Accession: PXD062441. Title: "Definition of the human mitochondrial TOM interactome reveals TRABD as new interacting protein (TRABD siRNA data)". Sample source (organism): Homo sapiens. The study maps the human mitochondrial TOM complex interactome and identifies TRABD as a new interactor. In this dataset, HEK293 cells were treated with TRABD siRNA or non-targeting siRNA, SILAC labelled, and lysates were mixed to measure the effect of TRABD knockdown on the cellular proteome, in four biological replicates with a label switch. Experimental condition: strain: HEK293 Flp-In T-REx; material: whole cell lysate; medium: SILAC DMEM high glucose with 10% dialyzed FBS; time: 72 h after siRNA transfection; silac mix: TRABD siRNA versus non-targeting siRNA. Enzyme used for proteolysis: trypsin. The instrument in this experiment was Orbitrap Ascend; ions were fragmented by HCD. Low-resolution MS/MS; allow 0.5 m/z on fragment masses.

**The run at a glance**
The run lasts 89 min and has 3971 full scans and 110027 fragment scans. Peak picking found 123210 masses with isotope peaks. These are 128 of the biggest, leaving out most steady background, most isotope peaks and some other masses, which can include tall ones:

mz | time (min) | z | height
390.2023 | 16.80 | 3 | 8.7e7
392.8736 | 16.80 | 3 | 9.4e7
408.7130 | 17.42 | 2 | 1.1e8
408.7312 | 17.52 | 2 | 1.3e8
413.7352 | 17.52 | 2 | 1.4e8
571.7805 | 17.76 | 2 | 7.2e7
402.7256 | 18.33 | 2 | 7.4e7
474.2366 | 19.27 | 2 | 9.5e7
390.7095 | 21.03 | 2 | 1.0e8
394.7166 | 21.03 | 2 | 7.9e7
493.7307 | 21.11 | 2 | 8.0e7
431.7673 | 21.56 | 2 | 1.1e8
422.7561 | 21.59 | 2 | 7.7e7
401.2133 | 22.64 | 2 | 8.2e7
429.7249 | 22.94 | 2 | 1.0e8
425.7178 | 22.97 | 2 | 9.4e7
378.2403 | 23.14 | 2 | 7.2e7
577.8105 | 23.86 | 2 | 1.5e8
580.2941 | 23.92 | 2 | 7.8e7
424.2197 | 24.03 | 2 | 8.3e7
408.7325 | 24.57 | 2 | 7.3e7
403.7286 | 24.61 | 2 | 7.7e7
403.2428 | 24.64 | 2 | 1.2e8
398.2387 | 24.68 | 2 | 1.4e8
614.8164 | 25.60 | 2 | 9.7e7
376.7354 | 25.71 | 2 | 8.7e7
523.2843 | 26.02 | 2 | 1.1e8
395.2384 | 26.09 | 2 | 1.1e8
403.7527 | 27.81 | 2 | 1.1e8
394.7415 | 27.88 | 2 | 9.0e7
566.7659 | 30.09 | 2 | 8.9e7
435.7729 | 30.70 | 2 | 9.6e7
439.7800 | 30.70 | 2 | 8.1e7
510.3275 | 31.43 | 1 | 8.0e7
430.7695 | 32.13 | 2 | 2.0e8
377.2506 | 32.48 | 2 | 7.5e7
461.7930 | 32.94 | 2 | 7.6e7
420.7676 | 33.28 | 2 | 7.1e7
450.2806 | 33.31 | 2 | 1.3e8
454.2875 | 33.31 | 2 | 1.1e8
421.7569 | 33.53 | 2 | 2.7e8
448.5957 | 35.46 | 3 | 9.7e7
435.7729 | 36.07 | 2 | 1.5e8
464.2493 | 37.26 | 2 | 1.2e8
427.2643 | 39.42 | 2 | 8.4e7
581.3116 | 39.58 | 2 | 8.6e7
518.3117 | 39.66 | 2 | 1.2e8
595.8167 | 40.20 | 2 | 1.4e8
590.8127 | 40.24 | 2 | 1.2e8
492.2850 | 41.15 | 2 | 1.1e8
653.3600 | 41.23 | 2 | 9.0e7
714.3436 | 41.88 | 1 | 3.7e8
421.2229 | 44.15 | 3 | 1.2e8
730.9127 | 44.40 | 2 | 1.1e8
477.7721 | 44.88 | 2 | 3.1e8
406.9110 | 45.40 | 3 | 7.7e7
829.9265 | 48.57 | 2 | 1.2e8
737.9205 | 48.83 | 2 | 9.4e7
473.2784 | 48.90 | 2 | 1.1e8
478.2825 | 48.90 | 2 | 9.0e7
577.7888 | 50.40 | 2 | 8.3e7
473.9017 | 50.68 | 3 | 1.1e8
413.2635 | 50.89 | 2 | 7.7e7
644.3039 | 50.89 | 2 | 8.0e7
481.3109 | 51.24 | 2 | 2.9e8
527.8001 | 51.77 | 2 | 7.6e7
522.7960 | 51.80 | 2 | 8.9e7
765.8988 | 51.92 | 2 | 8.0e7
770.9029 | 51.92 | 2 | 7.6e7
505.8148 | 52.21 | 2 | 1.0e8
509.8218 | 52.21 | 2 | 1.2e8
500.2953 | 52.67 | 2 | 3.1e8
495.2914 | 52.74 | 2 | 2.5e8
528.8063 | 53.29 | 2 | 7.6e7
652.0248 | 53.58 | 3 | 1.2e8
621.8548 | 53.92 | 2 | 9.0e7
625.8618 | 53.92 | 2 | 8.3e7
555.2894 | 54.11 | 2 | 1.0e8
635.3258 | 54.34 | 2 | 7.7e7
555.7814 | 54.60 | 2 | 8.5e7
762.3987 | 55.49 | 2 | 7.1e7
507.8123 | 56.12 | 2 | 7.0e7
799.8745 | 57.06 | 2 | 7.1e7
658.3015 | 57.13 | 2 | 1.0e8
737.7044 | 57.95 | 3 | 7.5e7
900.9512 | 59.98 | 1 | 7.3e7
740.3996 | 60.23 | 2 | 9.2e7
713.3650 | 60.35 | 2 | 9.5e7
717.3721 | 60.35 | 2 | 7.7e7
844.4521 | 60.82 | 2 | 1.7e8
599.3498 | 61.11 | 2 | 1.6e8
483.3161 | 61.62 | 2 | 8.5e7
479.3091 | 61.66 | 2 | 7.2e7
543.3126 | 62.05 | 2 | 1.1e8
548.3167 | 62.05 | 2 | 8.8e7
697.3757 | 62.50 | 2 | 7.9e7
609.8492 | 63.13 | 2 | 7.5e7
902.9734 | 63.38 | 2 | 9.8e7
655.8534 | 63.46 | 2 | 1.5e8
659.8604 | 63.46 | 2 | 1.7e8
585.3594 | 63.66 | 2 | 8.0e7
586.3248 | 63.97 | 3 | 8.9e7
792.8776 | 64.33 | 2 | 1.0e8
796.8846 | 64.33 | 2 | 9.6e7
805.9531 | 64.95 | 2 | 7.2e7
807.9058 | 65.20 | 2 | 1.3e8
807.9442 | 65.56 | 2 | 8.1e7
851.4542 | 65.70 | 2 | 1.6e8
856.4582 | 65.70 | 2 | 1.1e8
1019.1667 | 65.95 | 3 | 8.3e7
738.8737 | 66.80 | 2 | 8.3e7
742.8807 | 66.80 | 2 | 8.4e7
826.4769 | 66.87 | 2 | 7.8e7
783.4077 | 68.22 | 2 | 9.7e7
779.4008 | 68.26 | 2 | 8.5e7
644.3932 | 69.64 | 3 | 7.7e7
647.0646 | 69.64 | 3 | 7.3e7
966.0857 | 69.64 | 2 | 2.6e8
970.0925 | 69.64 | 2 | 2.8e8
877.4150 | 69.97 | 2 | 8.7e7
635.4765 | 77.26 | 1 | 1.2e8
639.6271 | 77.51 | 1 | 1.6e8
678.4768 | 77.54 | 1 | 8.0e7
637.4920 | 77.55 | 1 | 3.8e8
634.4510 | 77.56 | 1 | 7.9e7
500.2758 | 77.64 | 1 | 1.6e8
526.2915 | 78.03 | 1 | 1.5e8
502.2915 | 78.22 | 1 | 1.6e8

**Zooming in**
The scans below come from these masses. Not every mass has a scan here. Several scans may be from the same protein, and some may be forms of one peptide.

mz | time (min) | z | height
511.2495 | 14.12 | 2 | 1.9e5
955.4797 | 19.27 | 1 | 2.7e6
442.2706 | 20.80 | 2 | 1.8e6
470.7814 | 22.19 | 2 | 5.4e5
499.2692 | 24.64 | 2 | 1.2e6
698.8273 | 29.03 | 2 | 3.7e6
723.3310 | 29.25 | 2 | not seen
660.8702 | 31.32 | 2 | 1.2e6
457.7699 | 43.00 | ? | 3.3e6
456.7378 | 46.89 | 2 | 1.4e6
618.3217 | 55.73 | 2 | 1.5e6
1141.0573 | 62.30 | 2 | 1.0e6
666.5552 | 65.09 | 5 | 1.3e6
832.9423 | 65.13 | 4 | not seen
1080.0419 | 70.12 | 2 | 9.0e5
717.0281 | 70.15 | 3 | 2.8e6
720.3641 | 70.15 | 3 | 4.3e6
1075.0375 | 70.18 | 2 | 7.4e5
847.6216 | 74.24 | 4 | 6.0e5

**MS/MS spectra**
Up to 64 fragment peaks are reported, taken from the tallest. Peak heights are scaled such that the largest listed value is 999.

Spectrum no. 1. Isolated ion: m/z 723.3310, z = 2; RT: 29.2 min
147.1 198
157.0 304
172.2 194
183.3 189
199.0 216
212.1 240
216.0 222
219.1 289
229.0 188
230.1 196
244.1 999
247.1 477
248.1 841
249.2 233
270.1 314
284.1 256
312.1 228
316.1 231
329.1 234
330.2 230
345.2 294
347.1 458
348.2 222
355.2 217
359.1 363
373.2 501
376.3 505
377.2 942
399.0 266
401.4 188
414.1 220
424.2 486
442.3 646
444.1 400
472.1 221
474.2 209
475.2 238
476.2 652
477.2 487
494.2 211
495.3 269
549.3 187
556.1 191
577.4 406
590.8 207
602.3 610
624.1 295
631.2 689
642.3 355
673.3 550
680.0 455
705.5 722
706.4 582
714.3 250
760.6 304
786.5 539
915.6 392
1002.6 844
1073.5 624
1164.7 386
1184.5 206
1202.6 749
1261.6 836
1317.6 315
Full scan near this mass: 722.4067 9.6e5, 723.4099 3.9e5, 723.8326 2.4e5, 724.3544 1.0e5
Top hit: [+57.0215]-ADEASELAC[+57.0215]PTPK
Confidence: strong
Other candidates: n/a
From: Fatty acid synthase (FASN, P49327)
Ion assignments: [(147.1, "y1"), (216.0, "a2"), (244.1, "b2 or y2"), (345.2, "y3 or a3"), (355.2, "b3-H2O"), (373.2, "b3"), (442.3, "y4"), (444.1, "b4"), (602.3, "y5"), (642.3, "b6-H2O"), (673.3, "y6"), (714.3, "parent-H2O++"), (786.5, "y7"), (915.6, "y8"), (1002.6, "y9"), (1073.5, "y10"), (1184.5, "b11-H2O or y11-H2O"), (1202.6, "y11"), (1317.6, "y12")]

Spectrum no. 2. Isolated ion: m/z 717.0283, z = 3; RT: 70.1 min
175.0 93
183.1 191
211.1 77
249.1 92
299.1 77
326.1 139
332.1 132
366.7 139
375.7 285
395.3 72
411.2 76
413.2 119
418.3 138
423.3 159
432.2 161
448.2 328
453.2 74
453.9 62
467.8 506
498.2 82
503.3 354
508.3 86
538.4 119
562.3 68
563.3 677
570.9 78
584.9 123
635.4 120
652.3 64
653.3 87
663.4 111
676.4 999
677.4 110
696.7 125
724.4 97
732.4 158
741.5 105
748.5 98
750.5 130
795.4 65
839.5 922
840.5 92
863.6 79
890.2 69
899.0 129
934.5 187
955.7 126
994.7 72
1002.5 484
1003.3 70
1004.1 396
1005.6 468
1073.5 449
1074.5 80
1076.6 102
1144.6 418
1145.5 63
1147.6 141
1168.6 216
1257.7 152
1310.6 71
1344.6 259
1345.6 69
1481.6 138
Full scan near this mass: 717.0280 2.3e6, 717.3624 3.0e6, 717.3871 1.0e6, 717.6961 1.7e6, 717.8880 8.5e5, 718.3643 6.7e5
Top hit: AAPLDSIHSLAAYYIDC[+57.0215]IR
Confidence: very strong
Other candidates: n/a
From: Fatty acid synthase (FASN, P49327)
Ion assignments: [(175.0, "y1"), (448.2, "y3"), (503.3, "b10++"), (563.3, "y4"), (676.4, "y5"), (677.4, "y5 M+1"), (732.4, "y12-H2O++"), (741.5, "y12++"), (839.5, "y6"), (840.5, "y6 M+1"), (899.0, "y15++"), (955.7, "y16++"), (1002.5, "y7"), (1004.1, "y17++"), (1005.6, "b10"), (1073.5, "y8"), (1074.5, "y8 M+1"), (1076.6, "b11"), (1144.6, "y9"), (1145.5, "y9 M+1"), (1147.6, "b12"), (1257.7, "y10"), (1310.6, "b13"), (1344.6, "y11"), (1345.6, "y11 M+1"), (1481.6, "y12")]

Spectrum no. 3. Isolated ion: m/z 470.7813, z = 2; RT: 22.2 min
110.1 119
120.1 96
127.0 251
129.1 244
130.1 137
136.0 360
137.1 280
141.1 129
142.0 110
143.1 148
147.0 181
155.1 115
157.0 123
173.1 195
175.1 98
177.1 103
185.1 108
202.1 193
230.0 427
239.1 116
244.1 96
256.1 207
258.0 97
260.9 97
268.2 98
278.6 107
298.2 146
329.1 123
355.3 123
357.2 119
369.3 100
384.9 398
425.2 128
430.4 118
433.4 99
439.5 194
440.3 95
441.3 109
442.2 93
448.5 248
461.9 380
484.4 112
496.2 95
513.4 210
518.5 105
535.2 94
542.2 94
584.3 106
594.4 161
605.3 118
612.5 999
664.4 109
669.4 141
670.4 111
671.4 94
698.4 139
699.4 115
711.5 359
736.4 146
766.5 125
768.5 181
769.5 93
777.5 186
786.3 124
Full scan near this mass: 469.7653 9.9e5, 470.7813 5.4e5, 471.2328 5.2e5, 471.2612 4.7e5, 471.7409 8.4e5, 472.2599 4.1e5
Top hit: [+57.0215]-DGVVRPLK
Confidence: strong
Other candidates: n/a
From: Fatty acid synthase (FASN, P49327)
Ion assignments: [(129.1, "y1-H2O"), (147.0, "y1"), (173.1, "b1"), (202.1, "a2"), (230.0, "b2"), (329.1, "b3"), (357.2, "y3"), (384.9, "y7++"), (461.9, "parent-H2O++"), (513.4, "y4"), (584.3, "b5"), (612.5, "y5"), (664.4, "b6-NH3"), (711.5, "y6"), (768.5, "y7"), (769.5, "y7 M+1"), (777.5, "b7-NH3")]

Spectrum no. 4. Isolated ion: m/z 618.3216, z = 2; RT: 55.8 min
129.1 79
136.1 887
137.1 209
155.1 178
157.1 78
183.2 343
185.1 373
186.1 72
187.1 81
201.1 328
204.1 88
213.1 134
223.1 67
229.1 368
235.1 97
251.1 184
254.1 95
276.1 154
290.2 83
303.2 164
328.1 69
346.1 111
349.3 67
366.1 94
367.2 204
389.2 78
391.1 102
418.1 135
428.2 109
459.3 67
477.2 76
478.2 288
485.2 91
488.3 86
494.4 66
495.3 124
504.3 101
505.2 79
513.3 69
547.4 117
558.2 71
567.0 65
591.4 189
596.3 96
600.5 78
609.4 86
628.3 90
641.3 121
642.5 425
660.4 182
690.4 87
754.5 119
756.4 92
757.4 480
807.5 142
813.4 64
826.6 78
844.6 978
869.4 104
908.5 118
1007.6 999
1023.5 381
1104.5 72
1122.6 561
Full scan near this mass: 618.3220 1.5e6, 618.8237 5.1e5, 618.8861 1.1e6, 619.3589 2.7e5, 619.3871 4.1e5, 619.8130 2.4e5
Top hit: LDYSDFQIVK[+8.0142]
Confidence: very strong
Other candidates: n/a
From: Acylphosphatase-1 (ACYP1, P07311)
Ion assignments: [(136.1, "imm(Y)"), (155.1, "y1"), (201.1, "a2"), (229.1, "b2"), (254.1, "y2"), (349.3, "y3-H2O"), (367.2, "y3"), (477.2, "y4-H2O"), (478.2, "y4-NH3"), (495.3, "y4"), (504.3, "y8++"), (609.4, "parent-H2O++"), (642.5, "y5"), (757.4, "y6"), (826.6, "y7-H2O"), (844.6, "y7"), (869.4, "b7"), (1007.6, "y8"), (1104.5, "y9-H2O"), (1122.6, "y9")]

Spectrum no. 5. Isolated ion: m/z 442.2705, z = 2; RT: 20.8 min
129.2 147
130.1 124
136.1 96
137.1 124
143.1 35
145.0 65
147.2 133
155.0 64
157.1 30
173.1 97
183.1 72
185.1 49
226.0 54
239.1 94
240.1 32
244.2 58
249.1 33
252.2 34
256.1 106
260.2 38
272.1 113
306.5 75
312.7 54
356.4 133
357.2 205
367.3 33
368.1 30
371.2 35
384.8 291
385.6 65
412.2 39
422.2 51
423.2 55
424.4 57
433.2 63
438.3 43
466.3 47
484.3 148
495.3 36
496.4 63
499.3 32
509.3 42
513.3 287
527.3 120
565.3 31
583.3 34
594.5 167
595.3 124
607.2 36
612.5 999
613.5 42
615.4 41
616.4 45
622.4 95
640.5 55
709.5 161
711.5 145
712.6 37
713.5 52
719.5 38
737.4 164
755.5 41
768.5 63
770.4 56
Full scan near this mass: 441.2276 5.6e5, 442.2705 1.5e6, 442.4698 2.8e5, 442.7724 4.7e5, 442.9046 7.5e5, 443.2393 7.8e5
Compared with scan 3, this peptide measures about 57.02 Da lighter. The peaks in common include scan 3's y1, y3, y4, y5, y6, y7 and y7++. Shifted by that mass: that scan's b2 to 173.1, b3 to 272.1, b5 to 527.3.
Top hit: DGVVRPLK
Confidence: very strong
Other candidates: n/a
From: Fatty acid synthase (FASN, P49327)
Ion assignments: [(129.2, "y1-H2O"), (145.0, "a2"), (147.2, "y1"), (155.0, "b2-H2O"), (173.1, "b2"), (244.2, "a3"), (260.2, "y2"), (272.1, "b3"), (356.4, "y6++"), (357.2, "y3"), (371.2, "b4"), (384.8, "y7++"), (495.3, "y4-H2O"), (496.4, "y4-NH3"), (499.3, "a5"), (509.3, "b5-H2O"), (513.3, "y4"), (527.3, "b5"), (594.5, "y5-H2O"), (607.2, "b6-NH3"), (612.5, "y5"), (613.5, "y5 M+1"), (709.5, "a7"), (711.5, "y6"), (712.6, "y6 M+1"), (719.5, "b7-H2O"), (737.4, "b7"), (768.5, "y7")]

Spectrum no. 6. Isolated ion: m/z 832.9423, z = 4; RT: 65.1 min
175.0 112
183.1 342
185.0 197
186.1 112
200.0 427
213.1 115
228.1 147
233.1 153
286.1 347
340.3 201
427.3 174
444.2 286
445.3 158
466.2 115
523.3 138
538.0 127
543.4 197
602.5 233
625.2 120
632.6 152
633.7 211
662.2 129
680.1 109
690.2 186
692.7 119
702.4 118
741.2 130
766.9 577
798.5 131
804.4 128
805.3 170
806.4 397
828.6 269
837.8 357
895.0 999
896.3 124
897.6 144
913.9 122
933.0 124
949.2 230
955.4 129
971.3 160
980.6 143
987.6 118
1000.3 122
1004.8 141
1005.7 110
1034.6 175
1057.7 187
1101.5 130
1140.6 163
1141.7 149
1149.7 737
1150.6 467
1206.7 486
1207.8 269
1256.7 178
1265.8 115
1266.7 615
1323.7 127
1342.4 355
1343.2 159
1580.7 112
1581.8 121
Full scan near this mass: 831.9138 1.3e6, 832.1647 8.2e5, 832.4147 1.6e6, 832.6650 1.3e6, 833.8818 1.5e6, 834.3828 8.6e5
Top hit: LNSVQSSER[+10.0083]PLFLVHPIEGSTTVFHSLASR[+10.0083]
Confidence: moderate
Other candidates: n/a
From: Fatty acid synthase (FASN, P49327), if the peptide is right
Ion assignments: [(185.0, "y1"), (200.0, "a2"), (228.1, "b2"), (538.0, "y15+++"), (543.4, "y5"), (680.1, "y6"), (741.2, "y20+++ or b13++"), (806.4, "y15++"), (828.6, "parent-H2O++++"), (1057.7, "b19++"), (1101.5, "b20++"), (1580.7, "b14"), (1581.8, "b14 M+1")]

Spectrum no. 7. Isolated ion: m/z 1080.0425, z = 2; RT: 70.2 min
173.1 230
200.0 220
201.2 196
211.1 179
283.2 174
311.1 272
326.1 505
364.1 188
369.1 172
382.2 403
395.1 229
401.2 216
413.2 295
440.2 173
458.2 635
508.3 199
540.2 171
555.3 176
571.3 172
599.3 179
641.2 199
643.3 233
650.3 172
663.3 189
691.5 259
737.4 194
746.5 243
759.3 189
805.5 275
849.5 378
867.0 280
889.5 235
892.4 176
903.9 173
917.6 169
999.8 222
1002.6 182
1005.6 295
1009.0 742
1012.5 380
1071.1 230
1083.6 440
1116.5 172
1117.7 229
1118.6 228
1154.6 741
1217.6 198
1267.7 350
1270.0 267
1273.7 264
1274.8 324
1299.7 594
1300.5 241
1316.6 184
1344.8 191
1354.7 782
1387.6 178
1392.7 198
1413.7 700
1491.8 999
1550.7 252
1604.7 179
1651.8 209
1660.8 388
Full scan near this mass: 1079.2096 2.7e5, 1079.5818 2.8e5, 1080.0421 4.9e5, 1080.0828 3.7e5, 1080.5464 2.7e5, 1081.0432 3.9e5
Compared with scan 2, the neutral mass is about 10.01 Da heavier. Shared peaks include that scan's b10. Moved by the same mass: scan 2's y3 to 458.2, y6 to 849.5, y7 to 1012.5, y8 to 1083.6, y9 to 1154.6.
Top hit: AAPLDSIHSLAAYYIDC[+57.0215]IR[+10.0083]
Confidence: very strong
Other candidates: n/a
From: Fatty acid synthase (FASN, P49327)
Ion assignments: [(458.2, "y3"), (555.3, "b6"), (650.3, "b7-H2O"), (737.4, "y12-H2O++ or b14++"), (746.5, "y12++"), (805.5, "b8"), (849.5, "y6"), (892.4, "b9"), (1005.6, "b10"), (1009.0, "y17++"), (1012.5, "y7"), (1071.1, "parent-H2O++"), (1083.6, "y8"), (1154.6, "y9"), (1267.7, "y10"), (1354.7, "y11"), (1491.8, "y12"), (1604.7, "y13")]

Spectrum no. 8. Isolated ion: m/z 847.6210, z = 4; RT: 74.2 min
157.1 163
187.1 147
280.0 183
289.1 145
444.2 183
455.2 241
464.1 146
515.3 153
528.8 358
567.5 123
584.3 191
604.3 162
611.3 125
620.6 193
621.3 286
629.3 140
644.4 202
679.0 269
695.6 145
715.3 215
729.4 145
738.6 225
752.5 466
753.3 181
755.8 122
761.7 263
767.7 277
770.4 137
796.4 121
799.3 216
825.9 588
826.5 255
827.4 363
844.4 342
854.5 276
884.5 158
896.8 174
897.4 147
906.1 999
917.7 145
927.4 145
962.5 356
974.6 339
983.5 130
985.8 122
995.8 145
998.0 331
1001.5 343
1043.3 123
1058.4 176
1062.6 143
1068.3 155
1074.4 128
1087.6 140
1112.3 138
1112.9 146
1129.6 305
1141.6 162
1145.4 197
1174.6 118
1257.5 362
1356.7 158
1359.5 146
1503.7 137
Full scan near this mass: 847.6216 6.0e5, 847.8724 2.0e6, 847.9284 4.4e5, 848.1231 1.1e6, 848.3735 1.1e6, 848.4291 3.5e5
Top hit: not identified

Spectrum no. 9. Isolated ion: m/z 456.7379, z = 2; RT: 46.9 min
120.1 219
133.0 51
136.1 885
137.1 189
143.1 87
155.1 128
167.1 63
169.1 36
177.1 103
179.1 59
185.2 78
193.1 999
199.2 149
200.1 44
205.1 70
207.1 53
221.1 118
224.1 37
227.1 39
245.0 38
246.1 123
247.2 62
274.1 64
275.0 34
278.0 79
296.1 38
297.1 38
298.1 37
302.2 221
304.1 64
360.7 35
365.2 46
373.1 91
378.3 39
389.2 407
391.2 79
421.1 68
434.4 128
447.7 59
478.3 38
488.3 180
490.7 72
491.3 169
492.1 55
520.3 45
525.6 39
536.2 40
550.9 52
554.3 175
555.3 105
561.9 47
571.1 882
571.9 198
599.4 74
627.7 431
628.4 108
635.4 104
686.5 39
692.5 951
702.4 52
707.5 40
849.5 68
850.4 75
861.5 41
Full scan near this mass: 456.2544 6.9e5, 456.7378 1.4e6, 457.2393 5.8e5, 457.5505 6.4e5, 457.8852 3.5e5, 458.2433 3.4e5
Top hit: GYGFVSFK[+8.0142]
Confidence: very strong
Other candidates: n/a
From: RNA-binding protein 42 (RBM42, Q9BTD8)
Ion assignments: [(120.1, "imm(F)"), (136.1, "imm(Y)"), (155.1, "y1"), (193.1, "a2"), (221.1, "b2"), (302.2, "y2"), (389.2, "y3"), (447.7, "parent-H2O++"), (488.3, "y4"), (635.4, "y5"), (692.5, "y6")]

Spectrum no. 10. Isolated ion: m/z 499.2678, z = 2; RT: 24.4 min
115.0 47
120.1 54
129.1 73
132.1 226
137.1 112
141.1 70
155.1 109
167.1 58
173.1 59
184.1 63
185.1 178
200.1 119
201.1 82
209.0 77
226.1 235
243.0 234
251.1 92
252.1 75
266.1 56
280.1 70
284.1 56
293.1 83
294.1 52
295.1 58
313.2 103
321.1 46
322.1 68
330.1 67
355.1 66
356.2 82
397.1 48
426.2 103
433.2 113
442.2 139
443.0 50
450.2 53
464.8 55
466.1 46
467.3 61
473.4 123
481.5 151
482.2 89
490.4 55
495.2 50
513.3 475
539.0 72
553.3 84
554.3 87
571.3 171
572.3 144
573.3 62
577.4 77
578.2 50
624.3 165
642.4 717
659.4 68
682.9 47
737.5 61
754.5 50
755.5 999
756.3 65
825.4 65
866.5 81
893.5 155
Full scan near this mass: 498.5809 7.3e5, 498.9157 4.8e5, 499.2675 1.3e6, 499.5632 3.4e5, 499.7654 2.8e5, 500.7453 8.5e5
Top hit: NQLESLQR[+10.0083]
Confidence: very strong
Other candidates: n/a
From: SLC35A4 upstream open reading frame protein (SLC35A4, L0R6Q1)
Ion assignments: [(167.1, "y1-H2O"), (185.1, "y1"), (226.1, "b2-NH3"), (243.0, "b2"), (313.2, "y2"), (356.2, "b3"), (426.2, "y3"), (433.2, "y7-H2O++"), (442.2, "y7++"), (467.3, "b4-H2O"), (490.4, "parent-H2O++"), (513.3, "y4"), (554.3, "b5-H2O"), (572.3, "b5"), (573.3, "b5 M+1"), (624.3, "y5-H2O"), (642.4, "y5"), (737.5, "y6-H2O"), (755.5, "y6"), (756.3, "y6 M+1"), (866.5, "y7-NH3")]

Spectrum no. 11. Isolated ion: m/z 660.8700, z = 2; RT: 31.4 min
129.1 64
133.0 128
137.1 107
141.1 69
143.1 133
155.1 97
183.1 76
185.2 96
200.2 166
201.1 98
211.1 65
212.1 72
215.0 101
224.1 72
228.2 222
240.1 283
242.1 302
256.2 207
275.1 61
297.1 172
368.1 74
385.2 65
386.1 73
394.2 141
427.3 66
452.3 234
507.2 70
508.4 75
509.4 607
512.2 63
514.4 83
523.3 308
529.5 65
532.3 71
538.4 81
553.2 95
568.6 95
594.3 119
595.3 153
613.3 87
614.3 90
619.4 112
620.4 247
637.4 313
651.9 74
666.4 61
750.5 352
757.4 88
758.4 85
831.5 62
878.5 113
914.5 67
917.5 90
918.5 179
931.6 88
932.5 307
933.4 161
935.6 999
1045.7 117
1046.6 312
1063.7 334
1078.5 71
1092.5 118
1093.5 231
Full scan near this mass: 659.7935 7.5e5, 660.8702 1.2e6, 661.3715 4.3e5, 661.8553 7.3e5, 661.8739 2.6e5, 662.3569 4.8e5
Top hit: GTVQGQLQGPISK[+8.0142]
Confidence: very strong
Other candidates: n/a
From: Acylphosphatase-1 (ACYP1, P07311)
Ion assignments: [(137.1, "y1-H2O"), (141.1, "b2-H2O"), (155.1, "y1"), (240.1, "b3-H2O"), (242.1, "y2"), (368.1, "b4-H2O"), (386.1, "b4"), (452.3, "y4"), (509.4, "y5"), (523.3, "y10-H2O++"), (532.3, "y10++"), (553.2, "b6-H2O"), (620.4, "y6-NH3"), (637.4, "y6"), (651.9, "parent-H2O++"), (666.4, "b7-H2O"), (750.5, "y7"), (878.5, "y8"), (935.6, "y9"), (1046.6, "y10-NH3"), (1063.7, "y10")]

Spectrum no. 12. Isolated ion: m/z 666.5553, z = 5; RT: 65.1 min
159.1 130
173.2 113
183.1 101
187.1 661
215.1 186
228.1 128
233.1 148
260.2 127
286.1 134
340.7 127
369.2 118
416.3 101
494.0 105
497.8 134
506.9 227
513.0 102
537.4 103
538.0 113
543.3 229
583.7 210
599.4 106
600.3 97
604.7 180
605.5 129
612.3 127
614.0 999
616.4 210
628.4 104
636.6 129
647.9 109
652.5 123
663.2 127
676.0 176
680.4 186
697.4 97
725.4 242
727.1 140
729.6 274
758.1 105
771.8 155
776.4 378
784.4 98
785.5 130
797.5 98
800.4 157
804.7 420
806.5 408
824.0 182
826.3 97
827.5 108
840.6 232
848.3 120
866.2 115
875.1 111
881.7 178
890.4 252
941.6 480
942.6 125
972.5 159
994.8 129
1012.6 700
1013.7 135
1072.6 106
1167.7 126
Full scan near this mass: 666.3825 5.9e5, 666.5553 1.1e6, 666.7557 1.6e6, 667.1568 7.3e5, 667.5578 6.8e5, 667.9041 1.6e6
Top hit: LNSVQSSER[+10.0083]PLFLVHPIEGSTTVFHSLASR[+10.0083]
Confidence: strong
Other candidates: n/a
From: Fatty acid synthase (FASN, P49327)
Ion assignments: [(228.1, "b2"), (340.7, "y6++"), (543.3, "y5"), (612.3, "b6-NH3"), (680.4, "y6"), (758.1, "y14++"), (806.5, "y15++"), (827.5, "y7"), (875.1, "y16++")]

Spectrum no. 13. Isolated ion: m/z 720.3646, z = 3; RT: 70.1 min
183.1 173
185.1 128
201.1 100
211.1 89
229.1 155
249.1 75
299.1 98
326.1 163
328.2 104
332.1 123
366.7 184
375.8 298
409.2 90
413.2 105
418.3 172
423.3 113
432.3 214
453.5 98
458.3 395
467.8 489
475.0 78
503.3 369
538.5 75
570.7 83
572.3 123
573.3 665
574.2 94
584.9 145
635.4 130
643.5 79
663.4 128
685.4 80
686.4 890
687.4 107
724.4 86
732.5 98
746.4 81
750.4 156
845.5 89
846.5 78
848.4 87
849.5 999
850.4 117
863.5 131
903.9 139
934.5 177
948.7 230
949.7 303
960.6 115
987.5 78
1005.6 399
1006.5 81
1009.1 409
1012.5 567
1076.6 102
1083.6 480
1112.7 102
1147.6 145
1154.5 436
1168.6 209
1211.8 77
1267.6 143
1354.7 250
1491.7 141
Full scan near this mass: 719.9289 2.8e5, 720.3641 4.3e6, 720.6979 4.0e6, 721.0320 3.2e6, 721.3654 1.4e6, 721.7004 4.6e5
The same neutral mass as scan 7, at another charge and at about the same time. Shared peaks include scan 7's y7, y8, y9, y10, y11, y12, y12++ and y17++.
Top hit: AAPLDSIHSLAAYYIDC[+57.0215]IR[+10.0083]
Confidence: very strong
Other candidates: n/a
From: Fatty acid synthase (FASN, P49327)
Ion assignments: [(185.1, "y1"), (458.3, "y3"), (503.3, "b10++"), (573.3, "y4"), (574.2, "y4 M+1"), (686.4, "y5"), (687.4, "y5 M+1"), (746.4, "y12++"), (849.5, "y6"), (850.4, "y6 M+1"), (903.9, "y15++"), (960.6, "y16++"), (987.5, "b10-H2O"), (1005.6, "b10"), (1006.5, "b10 M+1"), (1009.1, "y17++"), (1012.5, "y7"), (1076.6, "b11"), (1083.6, "y8"), (1147.6, "b12"), (1154.5, "y9"), (1267.6, "y10"), (1354.7, "y11"), (1491.7, "y12")]

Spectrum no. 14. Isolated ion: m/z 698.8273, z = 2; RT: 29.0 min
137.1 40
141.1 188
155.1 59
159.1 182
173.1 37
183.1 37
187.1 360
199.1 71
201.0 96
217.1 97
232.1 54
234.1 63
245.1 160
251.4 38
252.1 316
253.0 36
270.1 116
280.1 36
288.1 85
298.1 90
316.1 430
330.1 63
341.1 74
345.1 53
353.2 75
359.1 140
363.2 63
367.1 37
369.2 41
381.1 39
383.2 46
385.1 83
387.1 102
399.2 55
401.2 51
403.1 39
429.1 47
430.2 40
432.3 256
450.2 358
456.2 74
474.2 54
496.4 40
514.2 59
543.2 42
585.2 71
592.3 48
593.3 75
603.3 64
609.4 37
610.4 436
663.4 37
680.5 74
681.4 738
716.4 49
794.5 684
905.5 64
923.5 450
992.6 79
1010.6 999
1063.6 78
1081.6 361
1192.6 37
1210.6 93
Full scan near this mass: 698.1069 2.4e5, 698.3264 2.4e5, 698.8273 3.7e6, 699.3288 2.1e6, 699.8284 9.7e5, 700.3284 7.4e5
Top hit: ADEASELAC[+57.0215]PTPK[+8.0142]
Confidence: very strong
Other candidates: n/a
From: Fatty acid synthase (FASN, P49327)
Ion assignments: [(137.1, "y1-H2O"), (155.1, "y1"), (159.1, "a2"), (187.1, "b2"), (252.1, "y2"), (288.1, "a3"), (298.1, "b3-H2O"), (316.1, "b3"), (353.2, "y3"), (359.1, "a4"), (369.2, "b4-H2O"), (387.1, "b4"), (432.3, "y4-H2O"), (450.2, "y4"), (456.2, "b5-H2O"), (474.2, "b5"), (585.2, "b6-H2O"), (592.3, "y5-H2O"), (593.3, "y5-NH3"), (603.3, "b6"), (610.4, "y5"), (681.4, "y6"), (716.4, "b7"), (794.5, "y7"), (905.5, "y8-H2O"), (923.5, "y8"), (992.6, "y9-H2O"), (1010.6, "y9"), (1063.6, "y10-H2O"), (1081.6, "y10"), (1192.6, "y11-H2O"), (1210.6, "y11")]

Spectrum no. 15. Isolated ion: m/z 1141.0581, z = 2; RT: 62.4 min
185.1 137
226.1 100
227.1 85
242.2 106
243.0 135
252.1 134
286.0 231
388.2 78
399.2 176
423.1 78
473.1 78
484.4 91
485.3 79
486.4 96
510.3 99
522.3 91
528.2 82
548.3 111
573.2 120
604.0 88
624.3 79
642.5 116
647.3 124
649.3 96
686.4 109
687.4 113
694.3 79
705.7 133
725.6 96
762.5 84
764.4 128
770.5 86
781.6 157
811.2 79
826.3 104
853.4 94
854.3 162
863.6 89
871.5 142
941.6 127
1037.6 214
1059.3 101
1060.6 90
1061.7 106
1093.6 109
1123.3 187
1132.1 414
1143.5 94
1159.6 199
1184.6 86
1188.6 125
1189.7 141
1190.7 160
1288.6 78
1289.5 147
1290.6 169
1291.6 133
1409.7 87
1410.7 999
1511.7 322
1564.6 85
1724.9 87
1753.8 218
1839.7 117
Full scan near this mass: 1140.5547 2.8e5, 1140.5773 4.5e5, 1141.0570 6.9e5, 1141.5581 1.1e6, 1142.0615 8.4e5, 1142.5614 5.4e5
Top hit: DGLLENQTPEFFQDVC[+57.0215]K[+8.0142]PK[+8.0142]
Confidence: very strong
Other candidates: n/a
From: Fatty acid synthase (FASN, P49327)
Ion assignments: [(252.1, "y2"), (286.0, "b3"), (388.2, "y3"), (399.2, "b4"), (510.3, "b5-H2O"), (528.2, "b5"), (548.3, "y4"), (624.3, "b6-H2O"), (647.3, "y5"), (705.7, "y11++"), (762.5, "y6"), (811.2, "y13-H2O++"), (853.4, "b8-H2O"), (854.3, "b8-NH3"), (871.5, "b8"), (1037.6, "y8"), (1132.1, "parent-H2O++"), (1184.6, "y9"), (1410.7, "y11"), (1511.7, "y12"), (1753.8, "y14")]

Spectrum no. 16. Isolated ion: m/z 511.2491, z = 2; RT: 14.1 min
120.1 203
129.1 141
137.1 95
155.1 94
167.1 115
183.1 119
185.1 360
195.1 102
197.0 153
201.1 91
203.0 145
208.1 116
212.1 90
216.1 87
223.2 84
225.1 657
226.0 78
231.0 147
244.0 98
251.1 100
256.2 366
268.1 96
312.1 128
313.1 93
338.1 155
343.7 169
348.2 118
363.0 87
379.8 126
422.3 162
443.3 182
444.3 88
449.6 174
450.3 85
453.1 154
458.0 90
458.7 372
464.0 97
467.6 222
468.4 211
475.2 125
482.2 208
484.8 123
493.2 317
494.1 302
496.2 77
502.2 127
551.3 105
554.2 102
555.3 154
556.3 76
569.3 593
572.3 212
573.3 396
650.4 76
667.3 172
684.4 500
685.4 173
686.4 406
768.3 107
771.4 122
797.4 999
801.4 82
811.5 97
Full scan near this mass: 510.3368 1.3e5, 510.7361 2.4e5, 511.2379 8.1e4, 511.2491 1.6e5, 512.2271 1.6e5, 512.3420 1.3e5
Top hit: SHLDSPEAR[+10.0083]
Confidence: very strong
Other candidates: n/a
From: RNA-binding protein 42 (RBM42, Q9BTD8)
Ion assignments: [(167.1, "y1-H2O"), (185.1, "y1"), (197.0, "a2"), (225.1, "b2"), (256.2, "y2"), (338.1, "b3"), (453.1, "b4"), (482.2, "y4"), (502.2, "parent-H2O++"), (551.3, "y5-H2O"), (569.3, "y5"), (684.4, "y6"), (685.4, "y6 M+1"), (797.4, "y7")]

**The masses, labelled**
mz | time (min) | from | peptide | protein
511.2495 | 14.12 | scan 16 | SHLDSPEAR[+10.0083] | RBM42
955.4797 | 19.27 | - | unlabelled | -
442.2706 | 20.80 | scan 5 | DGVVRPLK | FASN
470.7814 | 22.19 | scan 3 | [+57.0215]-DGVVRPLK | FASN
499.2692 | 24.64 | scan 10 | NQLESLQR[+10.0083] | SLC35A4
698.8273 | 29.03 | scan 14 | ADEASELAC[+57.0215]PTPK[+8.0142] | FASN
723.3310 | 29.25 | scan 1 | [+57.0215]-ADEASELAC[+57.0215]PTPK | FASN
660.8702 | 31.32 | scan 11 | GTVQGQLQGPISK[+8.0142] | ACYP1
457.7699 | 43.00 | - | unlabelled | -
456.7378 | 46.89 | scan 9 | GYGFVSFK[+8.0142] | RBM42
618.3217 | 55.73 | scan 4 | LDYSDFQIVK[+8.0142] | ACYP1
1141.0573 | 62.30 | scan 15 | DGLLENQTPEFFQDVC[+57.0215]K[+8.0142]PK[+8.0142] | FASN
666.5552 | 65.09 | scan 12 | LNSVQSSER[+10.0083]PLFLVHPIEGSTTVFHSLASR[+10.0083] | FASN
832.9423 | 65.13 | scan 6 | LNSVQSSER[+10.0083]PLFLVHPIEGSTTVFHSLASR[+10.0083] (uncertain) | FASN, if the peptide is right
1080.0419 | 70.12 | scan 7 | AAPLDSIHSLAAYYIDC[+57.0215]IR[+10.0083] | FASN
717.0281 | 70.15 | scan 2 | AAPLDSIHSLAAYYIDC[+57.0215]IR | FASN
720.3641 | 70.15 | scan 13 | AAPLDSIHSLAAYYIDC[+57.0215]IR[+10.0083] | FASN
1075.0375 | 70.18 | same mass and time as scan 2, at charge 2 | AAPLDSIHSLAAYYIDC[+57.0215]IR | FASN
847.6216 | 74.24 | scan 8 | unlabelled | -

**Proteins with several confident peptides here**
- Scans 1, 2, 3, 5, 7, 12, 13, 14 and 15: 5 peptides of Fatty acid synthase (FASN, P49327). These scans cover residues 1820-1827, 1977-1995, 2194-2206, 2234-2263 and 2276-2294 of its 2511 residues. Scan 6 may belong here too.
- Scans 4 and 11: 2 peptides of Acylphosphatase-1 (ACYP1, P07311). These scans cover residues 46-58 and 90-99 of its 99 residues.
- Scans 9 and 16: 2 peptides of RNA-binding protein 42 (RBM42, Q9BTD8). These scans cover residues 131-139 and 423-430 of its 480 residues.